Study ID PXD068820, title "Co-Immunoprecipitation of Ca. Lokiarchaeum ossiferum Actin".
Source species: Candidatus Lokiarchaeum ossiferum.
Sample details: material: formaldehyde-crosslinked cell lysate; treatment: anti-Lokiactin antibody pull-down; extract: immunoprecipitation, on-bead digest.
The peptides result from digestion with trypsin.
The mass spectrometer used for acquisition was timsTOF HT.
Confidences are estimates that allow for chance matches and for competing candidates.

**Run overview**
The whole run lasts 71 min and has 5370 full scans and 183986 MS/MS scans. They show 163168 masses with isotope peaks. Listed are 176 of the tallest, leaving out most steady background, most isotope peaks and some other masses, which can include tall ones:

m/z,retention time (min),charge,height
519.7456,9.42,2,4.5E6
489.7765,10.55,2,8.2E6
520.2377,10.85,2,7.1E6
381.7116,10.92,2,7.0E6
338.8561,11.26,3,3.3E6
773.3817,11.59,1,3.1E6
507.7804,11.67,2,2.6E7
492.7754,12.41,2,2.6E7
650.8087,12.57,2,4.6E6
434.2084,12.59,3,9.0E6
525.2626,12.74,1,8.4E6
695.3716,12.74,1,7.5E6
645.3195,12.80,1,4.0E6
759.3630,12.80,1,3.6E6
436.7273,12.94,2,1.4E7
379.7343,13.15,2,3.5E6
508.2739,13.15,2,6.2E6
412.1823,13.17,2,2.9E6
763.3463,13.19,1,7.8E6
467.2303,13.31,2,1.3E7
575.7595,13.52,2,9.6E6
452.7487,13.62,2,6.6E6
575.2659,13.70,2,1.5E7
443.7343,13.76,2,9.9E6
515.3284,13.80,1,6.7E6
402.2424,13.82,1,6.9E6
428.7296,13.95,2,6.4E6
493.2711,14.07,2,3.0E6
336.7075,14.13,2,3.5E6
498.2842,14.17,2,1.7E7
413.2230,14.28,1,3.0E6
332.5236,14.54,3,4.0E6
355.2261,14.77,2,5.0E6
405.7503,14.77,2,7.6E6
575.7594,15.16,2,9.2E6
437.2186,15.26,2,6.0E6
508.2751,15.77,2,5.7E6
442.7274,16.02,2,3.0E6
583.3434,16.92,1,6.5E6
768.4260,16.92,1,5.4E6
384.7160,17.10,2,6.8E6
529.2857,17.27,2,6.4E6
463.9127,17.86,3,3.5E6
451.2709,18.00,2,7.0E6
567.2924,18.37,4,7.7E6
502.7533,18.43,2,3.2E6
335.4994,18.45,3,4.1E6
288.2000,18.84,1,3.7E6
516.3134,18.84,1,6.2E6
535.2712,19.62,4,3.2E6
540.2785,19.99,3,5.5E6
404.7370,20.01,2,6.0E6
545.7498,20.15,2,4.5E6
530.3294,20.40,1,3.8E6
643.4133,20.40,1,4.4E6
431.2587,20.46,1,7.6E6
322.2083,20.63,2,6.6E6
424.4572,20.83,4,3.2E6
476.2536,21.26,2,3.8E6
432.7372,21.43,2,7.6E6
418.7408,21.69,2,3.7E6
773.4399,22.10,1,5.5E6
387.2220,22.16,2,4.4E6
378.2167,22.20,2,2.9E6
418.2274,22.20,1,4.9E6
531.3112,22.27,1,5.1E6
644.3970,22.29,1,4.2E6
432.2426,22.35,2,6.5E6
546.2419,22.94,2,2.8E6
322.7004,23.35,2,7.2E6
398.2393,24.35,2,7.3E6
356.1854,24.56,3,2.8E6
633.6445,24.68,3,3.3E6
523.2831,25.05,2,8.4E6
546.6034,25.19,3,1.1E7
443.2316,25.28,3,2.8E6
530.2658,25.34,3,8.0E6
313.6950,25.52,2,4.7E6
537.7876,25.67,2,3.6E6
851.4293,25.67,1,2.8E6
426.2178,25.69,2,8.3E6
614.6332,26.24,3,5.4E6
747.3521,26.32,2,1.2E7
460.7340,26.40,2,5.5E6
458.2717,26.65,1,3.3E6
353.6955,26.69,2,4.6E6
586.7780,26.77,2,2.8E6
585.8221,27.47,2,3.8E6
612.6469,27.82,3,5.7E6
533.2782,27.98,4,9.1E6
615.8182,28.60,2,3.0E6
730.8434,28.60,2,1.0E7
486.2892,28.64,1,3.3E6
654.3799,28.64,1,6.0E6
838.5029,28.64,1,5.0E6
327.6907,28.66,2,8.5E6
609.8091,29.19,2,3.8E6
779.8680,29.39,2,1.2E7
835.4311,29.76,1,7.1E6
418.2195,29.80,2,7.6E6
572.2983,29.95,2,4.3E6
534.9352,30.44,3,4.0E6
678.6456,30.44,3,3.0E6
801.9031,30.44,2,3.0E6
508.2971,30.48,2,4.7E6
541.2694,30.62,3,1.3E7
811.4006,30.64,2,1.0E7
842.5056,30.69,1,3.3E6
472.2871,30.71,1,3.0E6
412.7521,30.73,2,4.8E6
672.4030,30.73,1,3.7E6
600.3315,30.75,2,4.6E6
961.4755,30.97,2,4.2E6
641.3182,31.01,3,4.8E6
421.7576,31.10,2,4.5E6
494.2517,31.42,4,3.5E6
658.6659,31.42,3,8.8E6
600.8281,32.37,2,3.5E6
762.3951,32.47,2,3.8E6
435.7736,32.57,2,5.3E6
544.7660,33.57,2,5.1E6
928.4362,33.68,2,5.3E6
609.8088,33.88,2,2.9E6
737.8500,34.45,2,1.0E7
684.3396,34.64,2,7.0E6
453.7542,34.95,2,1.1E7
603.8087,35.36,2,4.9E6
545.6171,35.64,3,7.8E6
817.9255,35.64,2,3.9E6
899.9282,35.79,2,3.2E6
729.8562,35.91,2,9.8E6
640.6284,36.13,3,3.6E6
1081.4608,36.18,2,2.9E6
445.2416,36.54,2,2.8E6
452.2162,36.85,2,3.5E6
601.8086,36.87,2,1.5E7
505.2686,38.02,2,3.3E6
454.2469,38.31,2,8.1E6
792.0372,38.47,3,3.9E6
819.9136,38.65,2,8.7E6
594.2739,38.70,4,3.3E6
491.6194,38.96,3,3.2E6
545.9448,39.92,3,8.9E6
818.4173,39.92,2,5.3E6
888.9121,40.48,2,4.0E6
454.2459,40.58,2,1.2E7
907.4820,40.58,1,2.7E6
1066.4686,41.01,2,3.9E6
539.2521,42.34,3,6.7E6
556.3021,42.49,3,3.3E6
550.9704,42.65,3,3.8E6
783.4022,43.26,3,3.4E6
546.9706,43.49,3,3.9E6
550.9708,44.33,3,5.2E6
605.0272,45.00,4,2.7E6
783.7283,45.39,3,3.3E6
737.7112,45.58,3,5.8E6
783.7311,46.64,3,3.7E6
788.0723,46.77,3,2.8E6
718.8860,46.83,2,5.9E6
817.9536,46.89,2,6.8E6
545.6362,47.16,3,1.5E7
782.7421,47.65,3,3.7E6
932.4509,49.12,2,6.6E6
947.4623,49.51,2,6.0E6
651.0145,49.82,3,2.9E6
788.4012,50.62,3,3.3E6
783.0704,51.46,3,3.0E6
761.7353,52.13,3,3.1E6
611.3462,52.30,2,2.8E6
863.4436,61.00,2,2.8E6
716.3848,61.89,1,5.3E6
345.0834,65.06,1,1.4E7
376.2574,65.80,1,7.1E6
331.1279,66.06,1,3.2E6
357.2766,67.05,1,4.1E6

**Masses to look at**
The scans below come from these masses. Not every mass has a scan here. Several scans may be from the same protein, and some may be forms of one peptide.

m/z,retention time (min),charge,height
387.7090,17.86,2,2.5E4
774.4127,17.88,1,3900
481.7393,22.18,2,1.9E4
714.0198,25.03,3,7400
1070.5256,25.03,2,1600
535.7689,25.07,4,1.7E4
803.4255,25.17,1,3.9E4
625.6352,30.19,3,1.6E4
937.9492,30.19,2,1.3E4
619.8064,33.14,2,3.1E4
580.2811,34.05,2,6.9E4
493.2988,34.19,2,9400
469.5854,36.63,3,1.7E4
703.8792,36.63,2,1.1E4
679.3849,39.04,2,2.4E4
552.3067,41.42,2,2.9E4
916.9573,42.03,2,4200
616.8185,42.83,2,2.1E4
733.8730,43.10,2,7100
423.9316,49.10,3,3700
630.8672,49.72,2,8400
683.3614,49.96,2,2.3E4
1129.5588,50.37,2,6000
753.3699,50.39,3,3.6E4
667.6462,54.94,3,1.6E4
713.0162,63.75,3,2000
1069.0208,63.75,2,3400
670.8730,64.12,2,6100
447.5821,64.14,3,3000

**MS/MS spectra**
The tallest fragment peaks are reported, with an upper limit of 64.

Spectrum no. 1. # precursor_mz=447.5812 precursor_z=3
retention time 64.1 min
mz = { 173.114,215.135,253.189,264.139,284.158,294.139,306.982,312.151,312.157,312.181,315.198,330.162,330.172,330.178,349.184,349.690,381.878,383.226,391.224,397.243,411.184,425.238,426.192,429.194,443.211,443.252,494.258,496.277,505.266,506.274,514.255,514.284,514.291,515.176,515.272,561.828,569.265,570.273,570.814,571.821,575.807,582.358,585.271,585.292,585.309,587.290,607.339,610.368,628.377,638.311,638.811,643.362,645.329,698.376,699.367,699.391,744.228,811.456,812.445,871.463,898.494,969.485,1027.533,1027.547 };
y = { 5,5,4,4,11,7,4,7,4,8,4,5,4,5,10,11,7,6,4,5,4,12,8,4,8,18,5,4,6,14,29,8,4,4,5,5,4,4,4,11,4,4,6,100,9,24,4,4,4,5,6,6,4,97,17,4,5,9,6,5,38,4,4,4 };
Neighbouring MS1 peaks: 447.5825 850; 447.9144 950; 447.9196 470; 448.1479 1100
Labelled peaks: 312.18 y(2), 349.69 y(6) 2+, 411.18 AAMH internal, 425.24 b(4)-H2O, 426.19 y(3)-NH3, 443.21 y(3), 443.25 b(4), 505.27 y(9)-H2O 2+, 514.26 y(4), 570.81 y(10) 2+, 585.29 y(5), 643.36 b(6), 698.38 y(6), 811.46 y(7), 898.49 y(8), 1027.53 y(9)
Leading candidate: SLLESIIAAMHR [99%]
Source protein: Transcription regulator TrmB N-terminal domain-containing protein (NEF87_001274, A0ABY6HQY6)

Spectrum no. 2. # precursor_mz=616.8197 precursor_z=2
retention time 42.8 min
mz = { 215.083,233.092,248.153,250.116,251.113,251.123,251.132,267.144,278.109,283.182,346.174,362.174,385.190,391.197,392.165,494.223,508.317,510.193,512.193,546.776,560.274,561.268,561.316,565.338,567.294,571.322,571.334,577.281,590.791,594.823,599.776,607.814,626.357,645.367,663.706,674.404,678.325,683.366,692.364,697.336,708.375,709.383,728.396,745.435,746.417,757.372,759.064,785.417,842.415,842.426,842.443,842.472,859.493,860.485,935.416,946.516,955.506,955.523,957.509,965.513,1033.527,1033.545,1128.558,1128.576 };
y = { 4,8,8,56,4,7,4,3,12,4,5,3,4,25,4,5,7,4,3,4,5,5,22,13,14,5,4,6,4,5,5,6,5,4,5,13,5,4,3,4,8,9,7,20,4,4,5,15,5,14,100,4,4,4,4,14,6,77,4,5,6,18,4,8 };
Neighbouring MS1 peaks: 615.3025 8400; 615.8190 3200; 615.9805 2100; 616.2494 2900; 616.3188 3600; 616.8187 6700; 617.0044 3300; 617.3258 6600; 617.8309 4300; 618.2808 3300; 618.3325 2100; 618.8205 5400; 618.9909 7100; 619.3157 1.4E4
Labelled peaks: 250.12 a(2), 278.11 b(2), 391.20 b(3), 508.32 y(4), 565.34 y(5), 607.81 precursor-H2O 2+, 728.40 y(6), 785.42 y(7), 842.44 y(8), 955.52 y(9)
Leading candidate: NYIGGYGFITK [99%]
Source protein: Tungsten-containing aldehyde ferredoxin oxidoreductase (NEF87_000184, A0ABY6HK49)

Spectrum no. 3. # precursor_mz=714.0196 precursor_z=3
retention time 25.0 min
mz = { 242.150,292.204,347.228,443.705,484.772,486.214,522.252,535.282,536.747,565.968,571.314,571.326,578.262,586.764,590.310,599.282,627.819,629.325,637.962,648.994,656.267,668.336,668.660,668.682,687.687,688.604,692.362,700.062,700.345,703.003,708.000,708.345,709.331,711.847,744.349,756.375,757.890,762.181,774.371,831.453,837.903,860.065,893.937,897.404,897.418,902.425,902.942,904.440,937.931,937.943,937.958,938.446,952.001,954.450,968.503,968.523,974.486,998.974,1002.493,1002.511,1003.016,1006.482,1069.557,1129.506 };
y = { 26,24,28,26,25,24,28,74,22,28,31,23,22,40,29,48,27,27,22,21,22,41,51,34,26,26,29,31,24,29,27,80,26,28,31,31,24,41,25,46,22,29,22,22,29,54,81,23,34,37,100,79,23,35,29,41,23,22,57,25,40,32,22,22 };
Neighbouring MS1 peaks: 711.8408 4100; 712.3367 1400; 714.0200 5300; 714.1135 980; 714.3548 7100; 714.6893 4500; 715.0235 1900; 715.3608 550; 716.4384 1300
Labelled peaks: 347.23 y(3), 443.71 b(7) 2+, 535.28 y(9) 2+, 578.26 b(10)-NH3 2+, 586.76 b(10) 2+, 590.31 y(5), 627.82 y(11) 2+, 708.35 precursor-NH3 3+, 711.85 b(12) 2+, 756.38 y(13) 2+, 831.45 y(7), 837.90 y(14) 2+, 897.42 b(15) 2+, 902.43 y(15) 2+, 937.94 y(16) 2+, 938.45 y(16) 2+ isotope, 968.52 y(8), 1069.56 y(9)
Leading candidate: HKAEYQENATHLQQDLSK [99%]
Source protein: Transcription regulator TrmB N-terminal domain-containing protein (NEF87_001274, A0ABY6HQY6)

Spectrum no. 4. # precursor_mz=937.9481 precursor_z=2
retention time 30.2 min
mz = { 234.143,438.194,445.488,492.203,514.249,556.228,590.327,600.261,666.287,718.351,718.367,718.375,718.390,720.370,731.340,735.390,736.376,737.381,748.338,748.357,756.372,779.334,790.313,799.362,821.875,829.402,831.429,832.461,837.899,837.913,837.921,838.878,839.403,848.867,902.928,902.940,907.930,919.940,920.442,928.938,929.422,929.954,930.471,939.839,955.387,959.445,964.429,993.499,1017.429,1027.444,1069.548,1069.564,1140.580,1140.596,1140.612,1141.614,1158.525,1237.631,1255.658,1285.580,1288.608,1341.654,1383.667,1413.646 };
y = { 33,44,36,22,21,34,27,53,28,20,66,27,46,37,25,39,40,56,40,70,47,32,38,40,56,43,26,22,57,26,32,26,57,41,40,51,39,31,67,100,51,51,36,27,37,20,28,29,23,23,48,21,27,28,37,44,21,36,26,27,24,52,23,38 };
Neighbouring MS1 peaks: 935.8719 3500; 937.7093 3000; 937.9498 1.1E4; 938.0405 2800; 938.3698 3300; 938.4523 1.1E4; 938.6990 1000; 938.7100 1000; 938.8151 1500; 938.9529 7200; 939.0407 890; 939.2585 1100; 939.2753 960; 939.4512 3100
Against scan 3, this peptide measures about 265.16 Da lighter. The peaks in common include that scan's y(9), y(13) 2+ and y(14) 2+.
Labelled peaks: 234.14 y(2), 492.20 b(4), 718.38 y(6), 756.37 y(13) 2+, 829.40 y(14)-NH3 2+, 837.91 y(14) 2+, 928.94 precursor-H2O 2+, 929.42 precursor-NH3 2+, 1069.56 y(9), 1140.60 y(10), 1237.63 y(11)-NH3, 1285.58 b(11), 1383.67 y(12), 1413.65 b(12)
Leading candidate: AEYQENATHLQQDLSK [99%]
Source protein: Transcription regulator TrmB N-terminal domain-containing protein (NEF87_001274, A0ABY6HQY6)

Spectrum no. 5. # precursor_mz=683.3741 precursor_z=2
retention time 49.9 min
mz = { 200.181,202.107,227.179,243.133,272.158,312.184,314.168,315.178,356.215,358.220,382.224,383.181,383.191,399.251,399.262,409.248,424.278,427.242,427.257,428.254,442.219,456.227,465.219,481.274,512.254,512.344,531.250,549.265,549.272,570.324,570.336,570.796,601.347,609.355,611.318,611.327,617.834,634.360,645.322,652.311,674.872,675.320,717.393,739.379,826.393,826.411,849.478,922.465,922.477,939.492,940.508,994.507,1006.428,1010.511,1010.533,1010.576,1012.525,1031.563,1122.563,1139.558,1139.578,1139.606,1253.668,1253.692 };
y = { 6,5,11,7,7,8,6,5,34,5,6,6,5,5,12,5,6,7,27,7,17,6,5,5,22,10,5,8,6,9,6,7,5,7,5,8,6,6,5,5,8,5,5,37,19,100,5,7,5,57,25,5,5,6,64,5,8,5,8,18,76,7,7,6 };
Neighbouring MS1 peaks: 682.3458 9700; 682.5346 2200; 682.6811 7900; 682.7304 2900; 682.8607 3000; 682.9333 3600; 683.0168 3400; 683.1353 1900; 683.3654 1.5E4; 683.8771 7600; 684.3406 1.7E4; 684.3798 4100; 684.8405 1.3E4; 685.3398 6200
Labelled peaks: 227.18 b(2), 243.13 LE internal, 272.16 ALS internal, 314.17 LEA internal, 356.22 b(3), 399.26 a(4), 409.25 b(4)-H2O, 427.26 b(4), 465.22 VAYM internal, 512.25 y(4), 609.36 b(6)-H2O, 611.32 y(5), 617.83 y(11)-H2O 2+, 674.87 precursor-NH3 2+, 739.38 y(6), 826.41 y(7), 922.47 y(8)-NH3, 939.49 y(8), 1010.53 y(9), 1122.56 y(10)-NH3, 1139.58 y(10)
Leading candidate: ILEALSQVAYMK [99%]
Source protein: Transcription regulator TrmB N-terminal domain-containing protein (NEF87_001274, A0ABY6HQY6)

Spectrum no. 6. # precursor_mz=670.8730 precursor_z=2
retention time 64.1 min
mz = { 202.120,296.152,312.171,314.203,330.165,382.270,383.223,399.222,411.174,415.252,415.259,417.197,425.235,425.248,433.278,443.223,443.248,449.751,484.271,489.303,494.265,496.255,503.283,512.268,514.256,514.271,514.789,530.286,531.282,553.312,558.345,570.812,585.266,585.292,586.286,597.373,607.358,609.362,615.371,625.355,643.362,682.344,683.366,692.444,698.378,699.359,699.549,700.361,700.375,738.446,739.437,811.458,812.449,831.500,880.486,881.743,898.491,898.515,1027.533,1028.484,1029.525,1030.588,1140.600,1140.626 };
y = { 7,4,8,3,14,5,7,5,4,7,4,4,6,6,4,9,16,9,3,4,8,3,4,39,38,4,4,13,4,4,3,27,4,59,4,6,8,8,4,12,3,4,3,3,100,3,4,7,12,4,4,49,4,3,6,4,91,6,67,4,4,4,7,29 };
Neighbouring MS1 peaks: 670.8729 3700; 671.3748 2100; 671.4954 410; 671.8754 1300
Same neutral mass as scan 1, in a different charge state and at about the same time. The peaks in common include scan 1's b(6), y(4), y(5), y(6), y(7), y(8), y(9) and y(10) 2+.
Labelled peaks: 314.20 b(3), 330.17 LES internal, 415.25 a(4), 425.24 b(4)-H2O, 443.22 y(3), 443.25 b(4), 449.75 y(8) 2+, 512.27 b(5)-H2O, 514.26 y(4), 514.27 y(9) 2+, 530.29 b(5), 570.81 y(10) 2+, 585.29 y(5), 615.37 a(6), 625.36 b(6)-H2O, 643.36 b(6), 698.38 y(6), 738.45 b(7)-H2O, 811.46 y(7), 880.49 y(8)-H2O, 898.49 y(8), 898.52 b(9), 1027.53 y(9), 1140.63 y(10)
Leading candidate: SLLESIIAAMHR [99%]
Source protein: Transcription regulator TrmB N-terminal domain-containing protein (NEF87_001274, A0ABY6HQY6)

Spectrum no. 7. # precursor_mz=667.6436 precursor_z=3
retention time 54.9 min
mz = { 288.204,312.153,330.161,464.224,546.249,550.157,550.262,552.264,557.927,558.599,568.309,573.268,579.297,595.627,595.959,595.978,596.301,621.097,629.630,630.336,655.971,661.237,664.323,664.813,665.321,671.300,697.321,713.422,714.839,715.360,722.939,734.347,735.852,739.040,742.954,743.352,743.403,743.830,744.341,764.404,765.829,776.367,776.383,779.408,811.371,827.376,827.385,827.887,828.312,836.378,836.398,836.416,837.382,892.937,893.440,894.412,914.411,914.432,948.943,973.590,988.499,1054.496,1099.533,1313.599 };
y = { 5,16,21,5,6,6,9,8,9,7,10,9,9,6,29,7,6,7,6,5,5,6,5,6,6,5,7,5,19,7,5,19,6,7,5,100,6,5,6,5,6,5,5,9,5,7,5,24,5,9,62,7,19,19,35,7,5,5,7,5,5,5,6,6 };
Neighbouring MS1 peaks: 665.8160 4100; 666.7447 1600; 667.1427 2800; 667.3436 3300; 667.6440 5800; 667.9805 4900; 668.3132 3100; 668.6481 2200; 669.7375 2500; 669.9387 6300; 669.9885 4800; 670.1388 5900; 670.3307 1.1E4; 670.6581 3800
Labelled peaks: 288.20 y(2), 312.15 b(3)-H2O, 330.16 b(3), 550.26 y(8) 2+, 573.27 b(5), 595.63 y(14) 3+, 664.32 y(10) 2+, 714.84 y(11) 2+, 734.35 y(12)-H2O 2+, 743.35 y(12) 2+, 776.38 y(6), 827.39 y(13)-H2O 2+, 827.89 y(13)-NH3 2+, 836.40 y(13) 2+, 892.94 y(14) 2+, 893.44 y(14) 2+ isotope, 1099.53 y(8)
Leading candidate: DTLWGTDIWHTEEEIR [99%]
Source protein: Tungsten-containing aldehyde ferredoxin oxidoreductase (NEF87_000184, A0ABY6HK49)

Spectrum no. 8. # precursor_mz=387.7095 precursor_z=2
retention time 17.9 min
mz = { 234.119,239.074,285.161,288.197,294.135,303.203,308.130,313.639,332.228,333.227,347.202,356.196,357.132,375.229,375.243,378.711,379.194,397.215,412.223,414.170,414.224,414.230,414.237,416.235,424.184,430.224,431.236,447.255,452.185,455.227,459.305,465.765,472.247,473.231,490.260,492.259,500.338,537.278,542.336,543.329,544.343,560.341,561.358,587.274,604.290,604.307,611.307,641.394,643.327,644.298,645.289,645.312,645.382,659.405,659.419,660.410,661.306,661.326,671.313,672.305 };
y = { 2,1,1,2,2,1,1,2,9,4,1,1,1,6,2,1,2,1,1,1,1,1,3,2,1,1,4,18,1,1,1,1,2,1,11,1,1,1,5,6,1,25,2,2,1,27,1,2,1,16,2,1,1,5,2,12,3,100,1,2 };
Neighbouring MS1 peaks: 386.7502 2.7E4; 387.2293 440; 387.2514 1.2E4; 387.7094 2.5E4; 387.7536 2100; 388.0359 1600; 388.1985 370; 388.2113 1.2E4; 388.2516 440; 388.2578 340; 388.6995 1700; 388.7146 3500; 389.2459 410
Labelled peaks: 285.16 b(3), 375.23 y(3), 378.71 precursor-H2O 2+, 379.19 precursor-NH3 2+, 472.25 y(4)-H2O, 473.23 y(4)-NH3, 490.26 y(4), 587.27 y(5)-NH3, 604.31 y(5), 643.33 y(6)-H2O, 644.30 y(6)-NH3, 661.33 y(6)
Leading candidate: LGNDSIR [95%]
Source protein: Tungsten-containing aldehyde ferredoxin oxidoreductase (NEF87_000184, A0ABY6HK49)

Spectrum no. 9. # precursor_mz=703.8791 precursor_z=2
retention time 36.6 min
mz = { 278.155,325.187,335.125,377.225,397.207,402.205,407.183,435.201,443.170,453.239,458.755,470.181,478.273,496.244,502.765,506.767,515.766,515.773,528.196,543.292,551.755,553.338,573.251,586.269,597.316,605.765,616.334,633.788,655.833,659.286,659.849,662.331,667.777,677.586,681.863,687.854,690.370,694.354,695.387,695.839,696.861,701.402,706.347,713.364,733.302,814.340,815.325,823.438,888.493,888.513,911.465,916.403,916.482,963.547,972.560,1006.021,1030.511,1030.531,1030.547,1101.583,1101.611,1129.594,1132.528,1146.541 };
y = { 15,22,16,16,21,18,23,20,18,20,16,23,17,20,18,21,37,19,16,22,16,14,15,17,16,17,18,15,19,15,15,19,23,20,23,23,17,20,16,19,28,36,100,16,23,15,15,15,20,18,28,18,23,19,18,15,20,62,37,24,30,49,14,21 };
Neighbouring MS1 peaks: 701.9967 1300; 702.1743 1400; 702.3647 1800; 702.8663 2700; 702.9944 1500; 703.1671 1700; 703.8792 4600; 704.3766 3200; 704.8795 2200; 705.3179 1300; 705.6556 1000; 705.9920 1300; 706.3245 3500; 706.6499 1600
Labelled peaks: 278.16 y(2), 325.19 PIN internal, 377.23 y(3), 402.21 b(7) 2+, 435.20 b(3), 458.76 b(8) 2+, 478.27 y(9)-NH3 2+, 506.77 b(9)-H2O 2+, 515.77 b(9) 2+, 701.40 y(6), 706.35 b(6), 888.49 a(8), 916.48 b(8), 972.56 y(9), 1030.53 b(9), 1101.61 a(10), 1129.59 b(10)
Leading candidate: YRDLGTPINVMK [98%]
Source protein: Tungsten-containing aldehyde ferredoxin oxidoreductase (NEF87_000184, A0ABY6HK49)

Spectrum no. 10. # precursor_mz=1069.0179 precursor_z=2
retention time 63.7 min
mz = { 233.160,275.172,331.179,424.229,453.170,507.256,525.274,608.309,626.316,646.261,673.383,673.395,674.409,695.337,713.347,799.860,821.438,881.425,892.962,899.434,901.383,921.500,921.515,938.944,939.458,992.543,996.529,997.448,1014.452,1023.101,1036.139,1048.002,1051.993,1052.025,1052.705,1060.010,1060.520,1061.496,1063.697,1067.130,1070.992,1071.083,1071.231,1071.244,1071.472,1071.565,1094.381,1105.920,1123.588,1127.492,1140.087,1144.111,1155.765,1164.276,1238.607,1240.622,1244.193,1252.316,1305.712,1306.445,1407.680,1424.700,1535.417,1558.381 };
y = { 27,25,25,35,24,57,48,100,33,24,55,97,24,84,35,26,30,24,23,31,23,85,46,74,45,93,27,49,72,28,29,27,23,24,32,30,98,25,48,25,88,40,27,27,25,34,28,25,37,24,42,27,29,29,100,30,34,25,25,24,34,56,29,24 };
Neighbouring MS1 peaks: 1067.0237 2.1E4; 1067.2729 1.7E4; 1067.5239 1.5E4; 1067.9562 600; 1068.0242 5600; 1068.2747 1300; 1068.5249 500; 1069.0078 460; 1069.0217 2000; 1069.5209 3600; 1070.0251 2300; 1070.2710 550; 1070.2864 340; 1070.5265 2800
Labelled peaks: 233.16 a(2), 275.17 y(2), 424.23 b(3), 507.26 b(4)-H2O, 525.27 b(4), 608.31 b(5)-H2O, 626.32 b(5), 673.38 y(6), 695.34 b(6)-H2O, 713.35 b(6), 881.43 b(7)-H2O, 899.43 b(7), 921.50 y(8), 938.94 y(16) 2+, 992.54 y(9), 1014.45 b(8), 1060.01 precursor-H2O 2+, 1060.52 precursor-NH3 2+, 1123.59 y(10), 1127.49 b(9)-H2O, 1238.61 y(11), 1407.68 y(12)-NH3, 1424.70 y(12)
Leading candidate: FLYTTSWDMATFGEIVQK [99%]
Source protein: Transcription regulator TrmB N-terminal domain-containing protein (NEF87_001274, A0ABY6HQY6)

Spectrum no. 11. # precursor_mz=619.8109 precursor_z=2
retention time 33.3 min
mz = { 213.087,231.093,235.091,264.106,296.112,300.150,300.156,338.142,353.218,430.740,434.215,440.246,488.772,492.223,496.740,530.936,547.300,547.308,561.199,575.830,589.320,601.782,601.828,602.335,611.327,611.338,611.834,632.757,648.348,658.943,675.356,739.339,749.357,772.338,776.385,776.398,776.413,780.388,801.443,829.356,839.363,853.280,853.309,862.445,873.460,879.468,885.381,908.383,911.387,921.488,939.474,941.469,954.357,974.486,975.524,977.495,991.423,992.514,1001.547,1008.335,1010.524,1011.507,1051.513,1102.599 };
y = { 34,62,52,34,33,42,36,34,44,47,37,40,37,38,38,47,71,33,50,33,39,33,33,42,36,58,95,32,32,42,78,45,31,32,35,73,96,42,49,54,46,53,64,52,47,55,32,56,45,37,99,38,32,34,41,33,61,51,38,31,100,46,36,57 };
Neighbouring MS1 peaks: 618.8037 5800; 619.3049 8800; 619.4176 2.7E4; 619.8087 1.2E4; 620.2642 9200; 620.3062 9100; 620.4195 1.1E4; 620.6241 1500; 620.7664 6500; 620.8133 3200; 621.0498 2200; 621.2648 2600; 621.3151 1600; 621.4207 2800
Labelled peaks: 300.16 b(3), 434.22 y(3), 547.30 y(4), 675.36 y(5), 776.41 y(6), 939.47 y(7), 992.51 y(8)-H2O, 1010.52 y(8)
Leading candidate: VEAYTQIC[Carbamidomethyl]VR [99%]
Source protein: Tungsten-containing aldehyde ferredoxin oxidoreductase (NEF87_000184, A0ABY6HK49)

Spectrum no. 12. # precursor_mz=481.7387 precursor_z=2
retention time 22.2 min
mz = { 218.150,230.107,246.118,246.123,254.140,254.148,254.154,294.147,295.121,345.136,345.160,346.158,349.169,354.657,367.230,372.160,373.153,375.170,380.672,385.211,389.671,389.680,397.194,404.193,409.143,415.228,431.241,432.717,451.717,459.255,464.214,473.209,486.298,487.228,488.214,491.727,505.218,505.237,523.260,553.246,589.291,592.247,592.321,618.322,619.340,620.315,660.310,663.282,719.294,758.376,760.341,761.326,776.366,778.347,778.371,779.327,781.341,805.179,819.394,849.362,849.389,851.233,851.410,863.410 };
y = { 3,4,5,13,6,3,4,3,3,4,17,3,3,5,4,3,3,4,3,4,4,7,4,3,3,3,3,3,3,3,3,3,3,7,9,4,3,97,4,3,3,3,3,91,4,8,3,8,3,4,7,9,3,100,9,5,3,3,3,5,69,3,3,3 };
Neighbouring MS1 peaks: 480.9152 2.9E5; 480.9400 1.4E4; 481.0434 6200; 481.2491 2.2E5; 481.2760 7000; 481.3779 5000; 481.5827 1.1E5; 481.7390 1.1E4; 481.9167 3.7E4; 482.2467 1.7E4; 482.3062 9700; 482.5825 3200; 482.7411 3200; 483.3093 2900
Labelled peaks: 345.16 b(3), 375.17 C[Carbamidomethyl]IT internal, 380.67 y(6)-H2O 2+, 389.68 y(6) 2+, 404.19 y(3), 487.23 y(4)-H2O, 488.21 y(4)-NH3, 505.24 y(4), 618.32 y(5), 760.34 y(6)-H2O, 761.33 y(6)-NH3, 778.35 y(6), 849.39 y(7)
Leading candidate: LAC[Carbamidomethyl]ITNDR [99%]
Source protein: Tungsten-containing aldehyde ferredoxin oxidoreductase (NEF87_000184, A0ABY6HK49)

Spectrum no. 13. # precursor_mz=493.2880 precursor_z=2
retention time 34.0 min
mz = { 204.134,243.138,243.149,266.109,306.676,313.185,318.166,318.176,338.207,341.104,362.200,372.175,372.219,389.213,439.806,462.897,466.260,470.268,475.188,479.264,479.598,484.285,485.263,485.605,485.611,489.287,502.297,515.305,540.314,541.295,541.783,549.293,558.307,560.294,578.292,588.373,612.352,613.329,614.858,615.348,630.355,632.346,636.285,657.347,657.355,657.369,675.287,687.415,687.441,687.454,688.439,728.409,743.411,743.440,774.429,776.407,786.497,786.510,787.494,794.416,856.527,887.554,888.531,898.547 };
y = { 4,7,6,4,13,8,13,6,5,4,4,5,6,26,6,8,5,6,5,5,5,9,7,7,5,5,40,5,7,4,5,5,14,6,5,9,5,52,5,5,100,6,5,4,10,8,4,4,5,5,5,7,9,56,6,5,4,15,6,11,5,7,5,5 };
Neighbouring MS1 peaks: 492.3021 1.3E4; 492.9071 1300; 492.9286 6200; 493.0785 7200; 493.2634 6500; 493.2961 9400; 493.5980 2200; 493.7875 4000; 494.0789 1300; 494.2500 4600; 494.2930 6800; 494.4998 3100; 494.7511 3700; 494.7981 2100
Labelled peaks: 204.13 y(2), 313.19 QLA internal, 318.18 y(3), 338.21 b(3)-H2O, 372.22 y(7) 2+, 389.21 y(4), 466.26 b(4)-H2O, 502.30 y(5), 613.33 y(6)-NH3, 630.36 y(6), 743.44 y(7), 856.53 y(8)
Leading candidate: ELIQLANGK [99%]
Source protein: Tungsten-containing aldehyde ferredoxin oxidoreductase (NEF87_000184, A0ABY6HK49)

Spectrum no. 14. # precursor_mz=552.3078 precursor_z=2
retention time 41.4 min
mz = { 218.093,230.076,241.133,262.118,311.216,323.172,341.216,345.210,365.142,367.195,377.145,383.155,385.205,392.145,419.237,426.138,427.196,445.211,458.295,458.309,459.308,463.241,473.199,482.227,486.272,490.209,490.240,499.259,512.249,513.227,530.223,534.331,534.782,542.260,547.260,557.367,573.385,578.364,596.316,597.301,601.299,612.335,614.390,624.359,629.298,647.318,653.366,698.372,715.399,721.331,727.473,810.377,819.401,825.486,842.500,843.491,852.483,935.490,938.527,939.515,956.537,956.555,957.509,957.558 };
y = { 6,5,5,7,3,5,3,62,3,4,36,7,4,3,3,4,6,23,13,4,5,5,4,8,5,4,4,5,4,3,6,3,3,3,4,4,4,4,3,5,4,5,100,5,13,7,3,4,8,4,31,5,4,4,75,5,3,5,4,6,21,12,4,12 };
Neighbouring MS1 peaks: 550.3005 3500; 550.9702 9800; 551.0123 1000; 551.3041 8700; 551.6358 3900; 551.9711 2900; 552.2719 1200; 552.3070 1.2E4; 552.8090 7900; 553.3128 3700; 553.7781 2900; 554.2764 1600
Labelled peaks: 230.08 ND internal, 262.12 b(2), 345.21 y(3), 377.15 b(3), 458.30 y(4), 473.20 b(4)-NH3, 530.22 b(5)-NH3, 547.26 b(5), 557.37 y(5), 614.39 y(6), 629.30 b(6)-NH3, 727.47 y(7), 825.49 y(8)-NH3, 842.50 y(8), 938.53 y(9)-H2O, 939.52 y(9)-NH3, 956.54 y(9), 957.51 b(9)
Leading candidate: FNDLGVLPTK [99%]
Source protein: Tungsten-containing aldehyde ferredoxin oxidoreductase (NEF87_000184, A0ABY6HK49)

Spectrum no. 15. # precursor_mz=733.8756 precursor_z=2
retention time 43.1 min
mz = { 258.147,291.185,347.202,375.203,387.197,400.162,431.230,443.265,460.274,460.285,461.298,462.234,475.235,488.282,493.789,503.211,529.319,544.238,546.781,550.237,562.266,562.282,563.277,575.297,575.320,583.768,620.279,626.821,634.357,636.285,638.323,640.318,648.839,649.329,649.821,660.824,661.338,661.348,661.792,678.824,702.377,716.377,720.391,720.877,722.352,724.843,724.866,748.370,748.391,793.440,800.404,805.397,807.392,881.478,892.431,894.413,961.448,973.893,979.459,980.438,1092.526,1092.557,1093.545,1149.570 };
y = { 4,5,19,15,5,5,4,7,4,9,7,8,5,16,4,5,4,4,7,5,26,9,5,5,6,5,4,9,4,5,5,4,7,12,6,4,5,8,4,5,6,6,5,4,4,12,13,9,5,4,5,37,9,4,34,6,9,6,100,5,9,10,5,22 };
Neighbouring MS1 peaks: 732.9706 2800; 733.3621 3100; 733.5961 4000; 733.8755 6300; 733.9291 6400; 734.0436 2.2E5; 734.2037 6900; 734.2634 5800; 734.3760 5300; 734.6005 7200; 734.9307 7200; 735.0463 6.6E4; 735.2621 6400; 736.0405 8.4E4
Labelled peaks: 258.15 GIS internal, 375.20 b(4), 488.28 b(5), 546.78 y(11) 2+, 562.28 y(5), 575.30 y(12) 2+, 575.32 b(6), 640.32 y(13)-NH3 2+, 661.35 y(6), 724.87 precursor-H2O 2+, 748.37 y(7), 805.40 y(8), 892.43 y(9), 961.45 y(10)-H2O, 979.46 y(10), 1092.56 y(11), 1149.57 y(12)
Leading candidate: IGFGISSGSVGAQMR [99%]
Source protein: Tungsten-containing aldehyde ferredoxin oxidoreductase (NEF87_000184, A0ABY6HK49)

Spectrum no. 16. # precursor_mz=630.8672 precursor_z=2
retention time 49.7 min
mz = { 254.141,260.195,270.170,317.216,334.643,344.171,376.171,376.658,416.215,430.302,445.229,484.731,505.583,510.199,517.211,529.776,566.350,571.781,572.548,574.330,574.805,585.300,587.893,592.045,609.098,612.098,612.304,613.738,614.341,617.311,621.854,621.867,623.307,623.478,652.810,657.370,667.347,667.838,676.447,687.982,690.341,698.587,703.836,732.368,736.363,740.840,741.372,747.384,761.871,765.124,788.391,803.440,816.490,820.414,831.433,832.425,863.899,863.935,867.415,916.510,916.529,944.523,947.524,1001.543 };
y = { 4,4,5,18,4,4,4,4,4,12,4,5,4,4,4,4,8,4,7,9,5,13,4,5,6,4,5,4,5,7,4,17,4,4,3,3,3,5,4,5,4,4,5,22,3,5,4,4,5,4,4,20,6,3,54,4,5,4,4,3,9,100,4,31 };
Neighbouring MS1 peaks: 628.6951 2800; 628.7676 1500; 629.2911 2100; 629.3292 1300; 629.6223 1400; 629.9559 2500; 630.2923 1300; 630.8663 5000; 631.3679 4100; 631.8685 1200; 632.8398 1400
Labelled peaks: 260.20 y(2), 317.22 y(3), 416.22 b(7) 2+, 430.30 y(4), 566.35 y(10) 2+, 585.30 b(5), 621.87 precursor-H2O 2+, 676.45 y(6), 732.37 b(6), 803.44 a(7), 831.43 b(7), 916.53 a(8), 944.52 b(8), 1001.54 b(9)
Leading candidate: ERGLEFVIGKI [98%]
Source protein: Tungsten-containing aldehyde ferredoxin oxidoreductase (NEF87_000184, A0ABY6HK49)

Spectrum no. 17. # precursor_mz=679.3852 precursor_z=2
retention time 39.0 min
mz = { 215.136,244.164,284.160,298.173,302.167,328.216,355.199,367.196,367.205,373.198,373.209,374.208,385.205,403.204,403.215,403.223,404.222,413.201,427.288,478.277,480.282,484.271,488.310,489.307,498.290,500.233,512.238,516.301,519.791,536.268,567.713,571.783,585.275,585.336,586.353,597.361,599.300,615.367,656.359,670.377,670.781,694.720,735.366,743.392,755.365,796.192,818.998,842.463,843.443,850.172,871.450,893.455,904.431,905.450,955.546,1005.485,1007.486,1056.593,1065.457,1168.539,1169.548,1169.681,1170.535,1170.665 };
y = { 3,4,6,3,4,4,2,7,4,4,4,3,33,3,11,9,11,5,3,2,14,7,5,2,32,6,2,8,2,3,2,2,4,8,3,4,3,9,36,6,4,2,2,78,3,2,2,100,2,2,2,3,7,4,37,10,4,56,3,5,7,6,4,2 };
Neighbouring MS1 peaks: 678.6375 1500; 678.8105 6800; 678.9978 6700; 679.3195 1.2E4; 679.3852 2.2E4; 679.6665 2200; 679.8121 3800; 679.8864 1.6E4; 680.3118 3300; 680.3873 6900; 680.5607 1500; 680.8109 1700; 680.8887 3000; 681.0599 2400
Labelled peaks: 244.16 y(2), 284.16 b(3)-H2O, 302.17 b(3), 355.20 y(3)-H2O, 373.21 y(3), 385.21 b(4)-H2O, 403.22 b(4), 413.20 PSVE internal, 427.29 ITIV internal, 478.28 y(9) 2+, 488.31 a(5), 498.29 b(5)-H2O, 516.30 b(5), 519.79 y(10)-H2O 2+, 585.34 y(11) 2+, 597.36 b(6)-H2O, 615.37 b(6), 656.36 y(6), 670.38 precursor-H2O 2+, 743.39 y(7), 842.46 y(8), 955.55 y(9), 1056.59 y(10), 1169.68 y(11)
Leading candidate: STITIVSPSVEPK [99%]
Source protein: Transcription regulator TrmB N-terminal domain-containing protein (NEF87_001274, A0ABY6HQY6)

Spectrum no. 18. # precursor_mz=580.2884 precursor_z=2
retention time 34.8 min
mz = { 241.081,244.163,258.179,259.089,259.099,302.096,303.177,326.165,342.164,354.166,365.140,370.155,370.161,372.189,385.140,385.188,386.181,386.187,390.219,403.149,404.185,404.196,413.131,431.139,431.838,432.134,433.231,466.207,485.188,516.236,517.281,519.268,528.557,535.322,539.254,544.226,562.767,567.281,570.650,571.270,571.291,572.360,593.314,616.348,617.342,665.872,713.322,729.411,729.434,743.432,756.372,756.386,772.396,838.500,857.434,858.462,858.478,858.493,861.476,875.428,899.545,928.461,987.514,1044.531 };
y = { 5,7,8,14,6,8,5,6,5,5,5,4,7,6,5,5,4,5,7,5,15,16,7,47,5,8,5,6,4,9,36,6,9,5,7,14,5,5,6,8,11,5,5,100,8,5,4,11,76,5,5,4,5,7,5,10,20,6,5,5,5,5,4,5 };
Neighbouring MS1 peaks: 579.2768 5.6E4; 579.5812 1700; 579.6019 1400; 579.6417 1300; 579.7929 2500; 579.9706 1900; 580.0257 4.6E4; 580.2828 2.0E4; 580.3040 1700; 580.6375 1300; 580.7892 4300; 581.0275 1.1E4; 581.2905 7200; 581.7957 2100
Labelled peaks: 241.08 EE-H2O internal, 244.16 y(2), 259.09 EE internal, 302.10 b(3), 386.19 y(3)-H2O, 404.20 y(3), 413.13 b(4)-H2O, 431.14 b(4), 517.28 y(4), 544.23 b(5), 571.29 precursor-H2O 2+, 616.35 y(5), 729.43 y(6), 756.37 b(7), 858.48 y(7), 987.51 y(8), 1044.53 y(9)
Leading candidate: DGEEIVLC[Carbamidomethyl]PK [99%]
Source protein: Transcription regulator TrmB N-terminal domain-containing protein (NEF87_001274, A0ABY6HQY6)

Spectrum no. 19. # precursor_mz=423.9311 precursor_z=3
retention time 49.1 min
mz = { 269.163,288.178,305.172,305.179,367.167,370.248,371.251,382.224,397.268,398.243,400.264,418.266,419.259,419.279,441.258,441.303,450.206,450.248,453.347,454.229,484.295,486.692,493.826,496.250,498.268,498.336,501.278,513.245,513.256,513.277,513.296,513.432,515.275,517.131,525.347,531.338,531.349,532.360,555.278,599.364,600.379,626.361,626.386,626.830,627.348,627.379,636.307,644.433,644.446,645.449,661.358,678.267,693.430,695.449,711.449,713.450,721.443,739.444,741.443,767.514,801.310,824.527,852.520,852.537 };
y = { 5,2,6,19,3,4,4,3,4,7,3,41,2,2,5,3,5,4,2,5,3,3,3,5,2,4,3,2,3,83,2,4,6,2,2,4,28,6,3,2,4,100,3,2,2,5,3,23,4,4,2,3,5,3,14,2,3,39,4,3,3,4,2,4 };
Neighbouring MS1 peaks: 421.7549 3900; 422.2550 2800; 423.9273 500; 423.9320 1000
Labelled peaks: 305.17 b(6)-NH3 2+, 305.18 y(3), 418.27 y(4), 441.30 LIIT internal, 496.25 b(5)-NH3, 513.28 b(5), 531.35 y(5), 626.36 b(6), 644.43 y(6), 711.45 a(7), 739.44 b(7)
Leading candidate: RAGIDLLIITGK [90%]
Source protein: Tungsten-containing aldehyde ferredoxin oxidoreductase (NEF87_000184, A0ABY6HK49)

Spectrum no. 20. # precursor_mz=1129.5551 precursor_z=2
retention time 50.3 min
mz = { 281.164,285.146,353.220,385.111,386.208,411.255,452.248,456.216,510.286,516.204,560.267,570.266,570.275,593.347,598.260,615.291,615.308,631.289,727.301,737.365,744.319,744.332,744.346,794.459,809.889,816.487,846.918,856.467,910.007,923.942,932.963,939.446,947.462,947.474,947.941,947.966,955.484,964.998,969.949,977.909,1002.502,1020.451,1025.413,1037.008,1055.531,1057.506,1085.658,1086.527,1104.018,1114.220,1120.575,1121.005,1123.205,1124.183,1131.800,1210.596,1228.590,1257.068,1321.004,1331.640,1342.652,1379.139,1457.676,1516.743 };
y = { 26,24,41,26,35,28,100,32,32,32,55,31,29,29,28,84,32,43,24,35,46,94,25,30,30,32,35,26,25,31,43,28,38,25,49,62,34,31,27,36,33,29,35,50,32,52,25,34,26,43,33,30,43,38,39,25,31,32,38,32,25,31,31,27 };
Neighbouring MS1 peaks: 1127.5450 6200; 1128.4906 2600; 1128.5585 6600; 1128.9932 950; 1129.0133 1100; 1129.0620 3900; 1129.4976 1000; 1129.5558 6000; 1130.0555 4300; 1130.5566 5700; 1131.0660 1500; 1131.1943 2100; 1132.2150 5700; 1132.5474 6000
Labelled peaks: 452.25 y(4), 598.26 b(6)-NH3, 615.29 b(6), 615.31 y(11)-H2O 2+, 727.30 b(7)-NH3, 744.33 b(7), 1037.01 y(19) 2+
Leading candidate: NAAMQVEPLGNSATWHVFGTK [60%]; or something unlisted [40%]
Source protein: Transcription regulator TrmB N-terminal domain-containing protein (NEF87_001274, A0ABY6HQY6), if the peptide is right

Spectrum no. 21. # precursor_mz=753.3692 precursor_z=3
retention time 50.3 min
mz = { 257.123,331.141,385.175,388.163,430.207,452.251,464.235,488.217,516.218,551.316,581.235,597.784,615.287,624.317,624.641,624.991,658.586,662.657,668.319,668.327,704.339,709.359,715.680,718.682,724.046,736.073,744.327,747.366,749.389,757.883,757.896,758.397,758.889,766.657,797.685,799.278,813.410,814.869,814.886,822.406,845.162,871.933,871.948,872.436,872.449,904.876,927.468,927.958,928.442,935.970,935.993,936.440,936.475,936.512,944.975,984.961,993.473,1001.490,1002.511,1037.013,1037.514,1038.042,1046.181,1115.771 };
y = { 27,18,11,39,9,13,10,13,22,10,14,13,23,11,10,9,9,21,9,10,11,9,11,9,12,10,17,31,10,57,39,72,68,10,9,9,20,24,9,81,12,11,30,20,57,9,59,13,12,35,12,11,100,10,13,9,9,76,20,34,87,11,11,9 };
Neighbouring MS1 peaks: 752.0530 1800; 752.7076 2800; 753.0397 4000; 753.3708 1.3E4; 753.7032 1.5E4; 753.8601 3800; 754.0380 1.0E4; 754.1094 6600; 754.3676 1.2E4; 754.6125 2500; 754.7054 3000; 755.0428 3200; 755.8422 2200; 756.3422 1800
Labelled peaks: 257.12 b(3), 331.14 AMQ internal, 388.16 b(4), 430.21 AMQV internal, 452.25 y(4), 488.22 MQVE internal, 516.22 b(5), 551.32 y(5), 615.29 b(6), 624.32 y(11) 2+, 709.36 y(13) 2+, 744.33 b(7), 747.37 precursor-H2O 3+, 757.90 y(14) 2+, 813.41 y(15)-H2O 2+, 822.41 y(15) 2+, 871.95 y(16) 2+, 872.45 y(16) 2+ isotope, 927.47 y(17)-NH3 2+, 935.97 y(17) 2+, 936.44 b(9)-H2O, 993.47 b(10)-H2O, 1001.49 y(18) 2+, 1037.01 y(19) 2+
Leading candidate: NAAMQVEPLGNSATWHVFGTK [99%]
Source protein: Transcription regulator TrmB N-terminal domain-containing protein (NEF87_001274, A0ABY6HQY6)

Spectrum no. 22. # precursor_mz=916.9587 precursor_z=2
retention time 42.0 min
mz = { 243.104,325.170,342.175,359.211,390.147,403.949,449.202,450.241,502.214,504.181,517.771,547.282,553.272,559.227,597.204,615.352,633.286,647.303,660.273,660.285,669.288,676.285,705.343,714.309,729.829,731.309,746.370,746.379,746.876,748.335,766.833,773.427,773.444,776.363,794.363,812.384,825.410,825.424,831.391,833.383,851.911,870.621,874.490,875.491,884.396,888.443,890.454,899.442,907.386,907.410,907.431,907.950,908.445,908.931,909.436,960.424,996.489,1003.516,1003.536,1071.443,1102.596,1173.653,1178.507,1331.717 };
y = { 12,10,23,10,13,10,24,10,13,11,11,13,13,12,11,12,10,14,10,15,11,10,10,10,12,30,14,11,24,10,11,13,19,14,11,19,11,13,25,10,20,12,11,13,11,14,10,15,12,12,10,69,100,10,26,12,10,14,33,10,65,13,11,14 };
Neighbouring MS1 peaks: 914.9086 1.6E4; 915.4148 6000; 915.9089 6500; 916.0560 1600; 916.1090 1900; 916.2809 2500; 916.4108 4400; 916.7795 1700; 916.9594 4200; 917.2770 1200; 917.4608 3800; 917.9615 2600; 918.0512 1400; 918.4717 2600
Labelled peaks: 243.10 b(3), 342.18 b(4), 502.21 b(5), 559.23 b(6), 660.27 b(7), 731.31 b(8), 746.37 y(14) 2+, 746.88 y(14) 2+ isotope, 773.44 y(7), 812.38 b(9)-H2O, 874.49 y(8), 888.44 y(17) 2+, 907.95 precursor-H2O 2+, 908.45 precursor-NH3 2+, 1003.54 y(9), 1102.60 y(10), 1173.65 y(11), 1331.72 y(13)
Leading candidate: GQGVC[Carbamidomethyl]GTAVETGEDIIVK [99%]
Source protein: GAF domain-containing protein (NEF87_001654, A0ABY6HPD3)

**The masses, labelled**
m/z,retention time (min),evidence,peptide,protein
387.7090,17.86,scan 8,LGNDSIR,Tungsten-containing aldehyde ferredoxin oxidoreductase (A0ABY6HK49)
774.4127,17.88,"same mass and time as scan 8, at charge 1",LGNDSIR,Tungsten-containing aldehyde ferredoxin oxidoreductase (A0ABY6HK49)
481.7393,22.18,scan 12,LAC[Carbamidomethyl]ITNDR,Tungsten-containing aldehyde ferredoxin oxidoreductase (A0ABY6HK49)
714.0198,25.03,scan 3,HKAEYQENATHLQQDLSK,Transcription regulator TrmB N-terminal domain-containing protein (A0ABY6HQY6)
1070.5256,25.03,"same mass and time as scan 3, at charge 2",HKAEYQENATHLQQDLSK,Transcription regulator TrmB N-terminal domain-containing protein (A0ABY6HQY6)
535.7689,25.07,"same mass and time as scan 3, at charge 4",HKAEYQENATHLQQDLSK,Transcription regulator TrmB N-terminal domain-containing protein (A0ABY6HQY6)
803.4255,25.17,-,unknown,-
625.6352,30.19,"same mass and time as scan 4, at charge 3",AEYQENATHLQQDLSK,Transcription regulator TrmB N-terminal domain-containing protein (A0ABY6HQY6)
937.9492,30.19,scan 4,AEYQENATHLQQDLSK,Transcription regulator TrmB N-terminal domain-containing protein (A0ABY6HQY6)
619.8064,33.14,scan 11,VEAYTQIC[Carbamidomethyl]VR,Tungsten-containing aldehyde ferredoxin oxidoreductase (A0ABY6HK49)
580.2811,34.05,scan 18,DGEEIVLC[Carbamidomethyl]PK,Transcription regulator TrmB N-terminal domain-containing protein (A0ABY6HQY6)
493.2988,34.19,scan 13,ELIQLANGK,Tungsten-containing aldehyde ferredoxin oxidoreductase (A0ABY6HK49)
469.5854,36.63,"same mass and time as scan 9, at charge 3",YRDLGTPINVMK,Tungsten-containing aldehyde ferredoxin oxidoreductase (A0ABY6HK49)
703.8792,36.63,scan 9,YRDLGTPINVMK,Tungsten-containing aldehyde ferredoxin oxidoreductase (A0ABY6HK49)
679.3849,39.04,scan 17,STITIVSPSVEPK,Transcription regulator TrmB N-terminal domain-containing protein (A0ABY6HQY6)
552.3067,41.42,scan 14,FNDLGVLPTK,Tungsten-containing aldehyde ferredoxin oxidoreductase (A0ABY6HK49)
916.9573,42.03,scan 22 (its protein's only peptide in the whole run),GQGVC[Carbamidomethyl]GTAVETGEDIIVK,GAF domain-containing protein (A0ABY6HPD3) (rests on one peptide)
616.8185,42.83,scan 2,NYIGGYGFITK,Tungsten-containing aldehyde ferredoxin oxidoreductase (A0ABY6HK49)
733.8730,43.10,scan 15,IGFGISSGSVGAQMR,Tungsten-containing aldehyde ferredoxin oxidoreductase (A0ABY6HK49)
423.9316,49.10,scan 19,RAGIDLLIITGK,Tungsten-containing aldehyde ferredoxin oxidoreductase (A0ABY6HK49)
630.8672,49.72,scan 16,ERGLEFVIGKI,Tungsten-containing aldehyde ferredoxin oxidoreductase (A0ABY6HK49)
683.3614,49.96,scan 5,ILEALSQVAYMK,Transcription regulator TrmB N-terminal domain-containing protein (A0ABY6HQY6)
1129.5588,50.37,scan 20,NAAMQVEPLGNSATWHVFGTK (uncertain),"Transcription regulator TrmB N-terminal domain-containing protein (A0ABY6HQY6), if the peptide is right"
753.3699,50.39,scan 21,NAAMQVEPLGNSATWHVFGTK,Transcription regulator TrmB N-terminal domain-containing protein (A0ABY6HQY6)
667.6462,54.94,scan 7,DTLWGTDIWHTEEEIR,Tungsten-containing aldehyde ferredoxin oxidoreductase (A0ABY6HK49)
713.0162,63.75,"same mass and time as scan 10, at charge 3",FLYTTSWDMATFGEIVQK,Transcription regulator TrmB N-terminal domain-containing protein (A0ABY6HQY6)
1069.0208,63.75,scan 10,FLYTTSWDMATFGEIVQK,Transcription regulator TrmB N-terminal domain-containing protein (A0ABY6HQY6)
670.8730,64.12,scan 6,SLLESIIAAMHR,Transcription regulator TrmB N-terminal domain-containing protein (A0ABY6HQY6)
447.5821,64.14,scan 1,SLLESIIAAMHR,Transcription regulator TrmB N-terminal domain-containing protein (A0ABY6HQY6)

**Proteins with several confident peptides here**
- Scans 1, 3, 4, 5, 6, 10, 17, 18 and 21: 8 peptides of Transcription regulator TrmB N-terminal domain-containing protein (NEF87_001274, A0ABY6HQY6). These scans cover residues 840-857, 900-932, 935-959, 964-981 and 1005-1014 of its 1050 residues. Scan 20 may belong here too.
- Scans 2, 7, 8, 9, 11, 12, 13, 14, 15, 16 and 19: 11 peptides of Tungsten-containing aldehyde ferredoxin oxidoreductase (NEF87_000184, A0ABY6HK49). These scans cover residues 2-11, 31-41, 90-116, 137-152, 175-182, 225-233, 238-259, 420-426 and 618-628 of its 628 residues.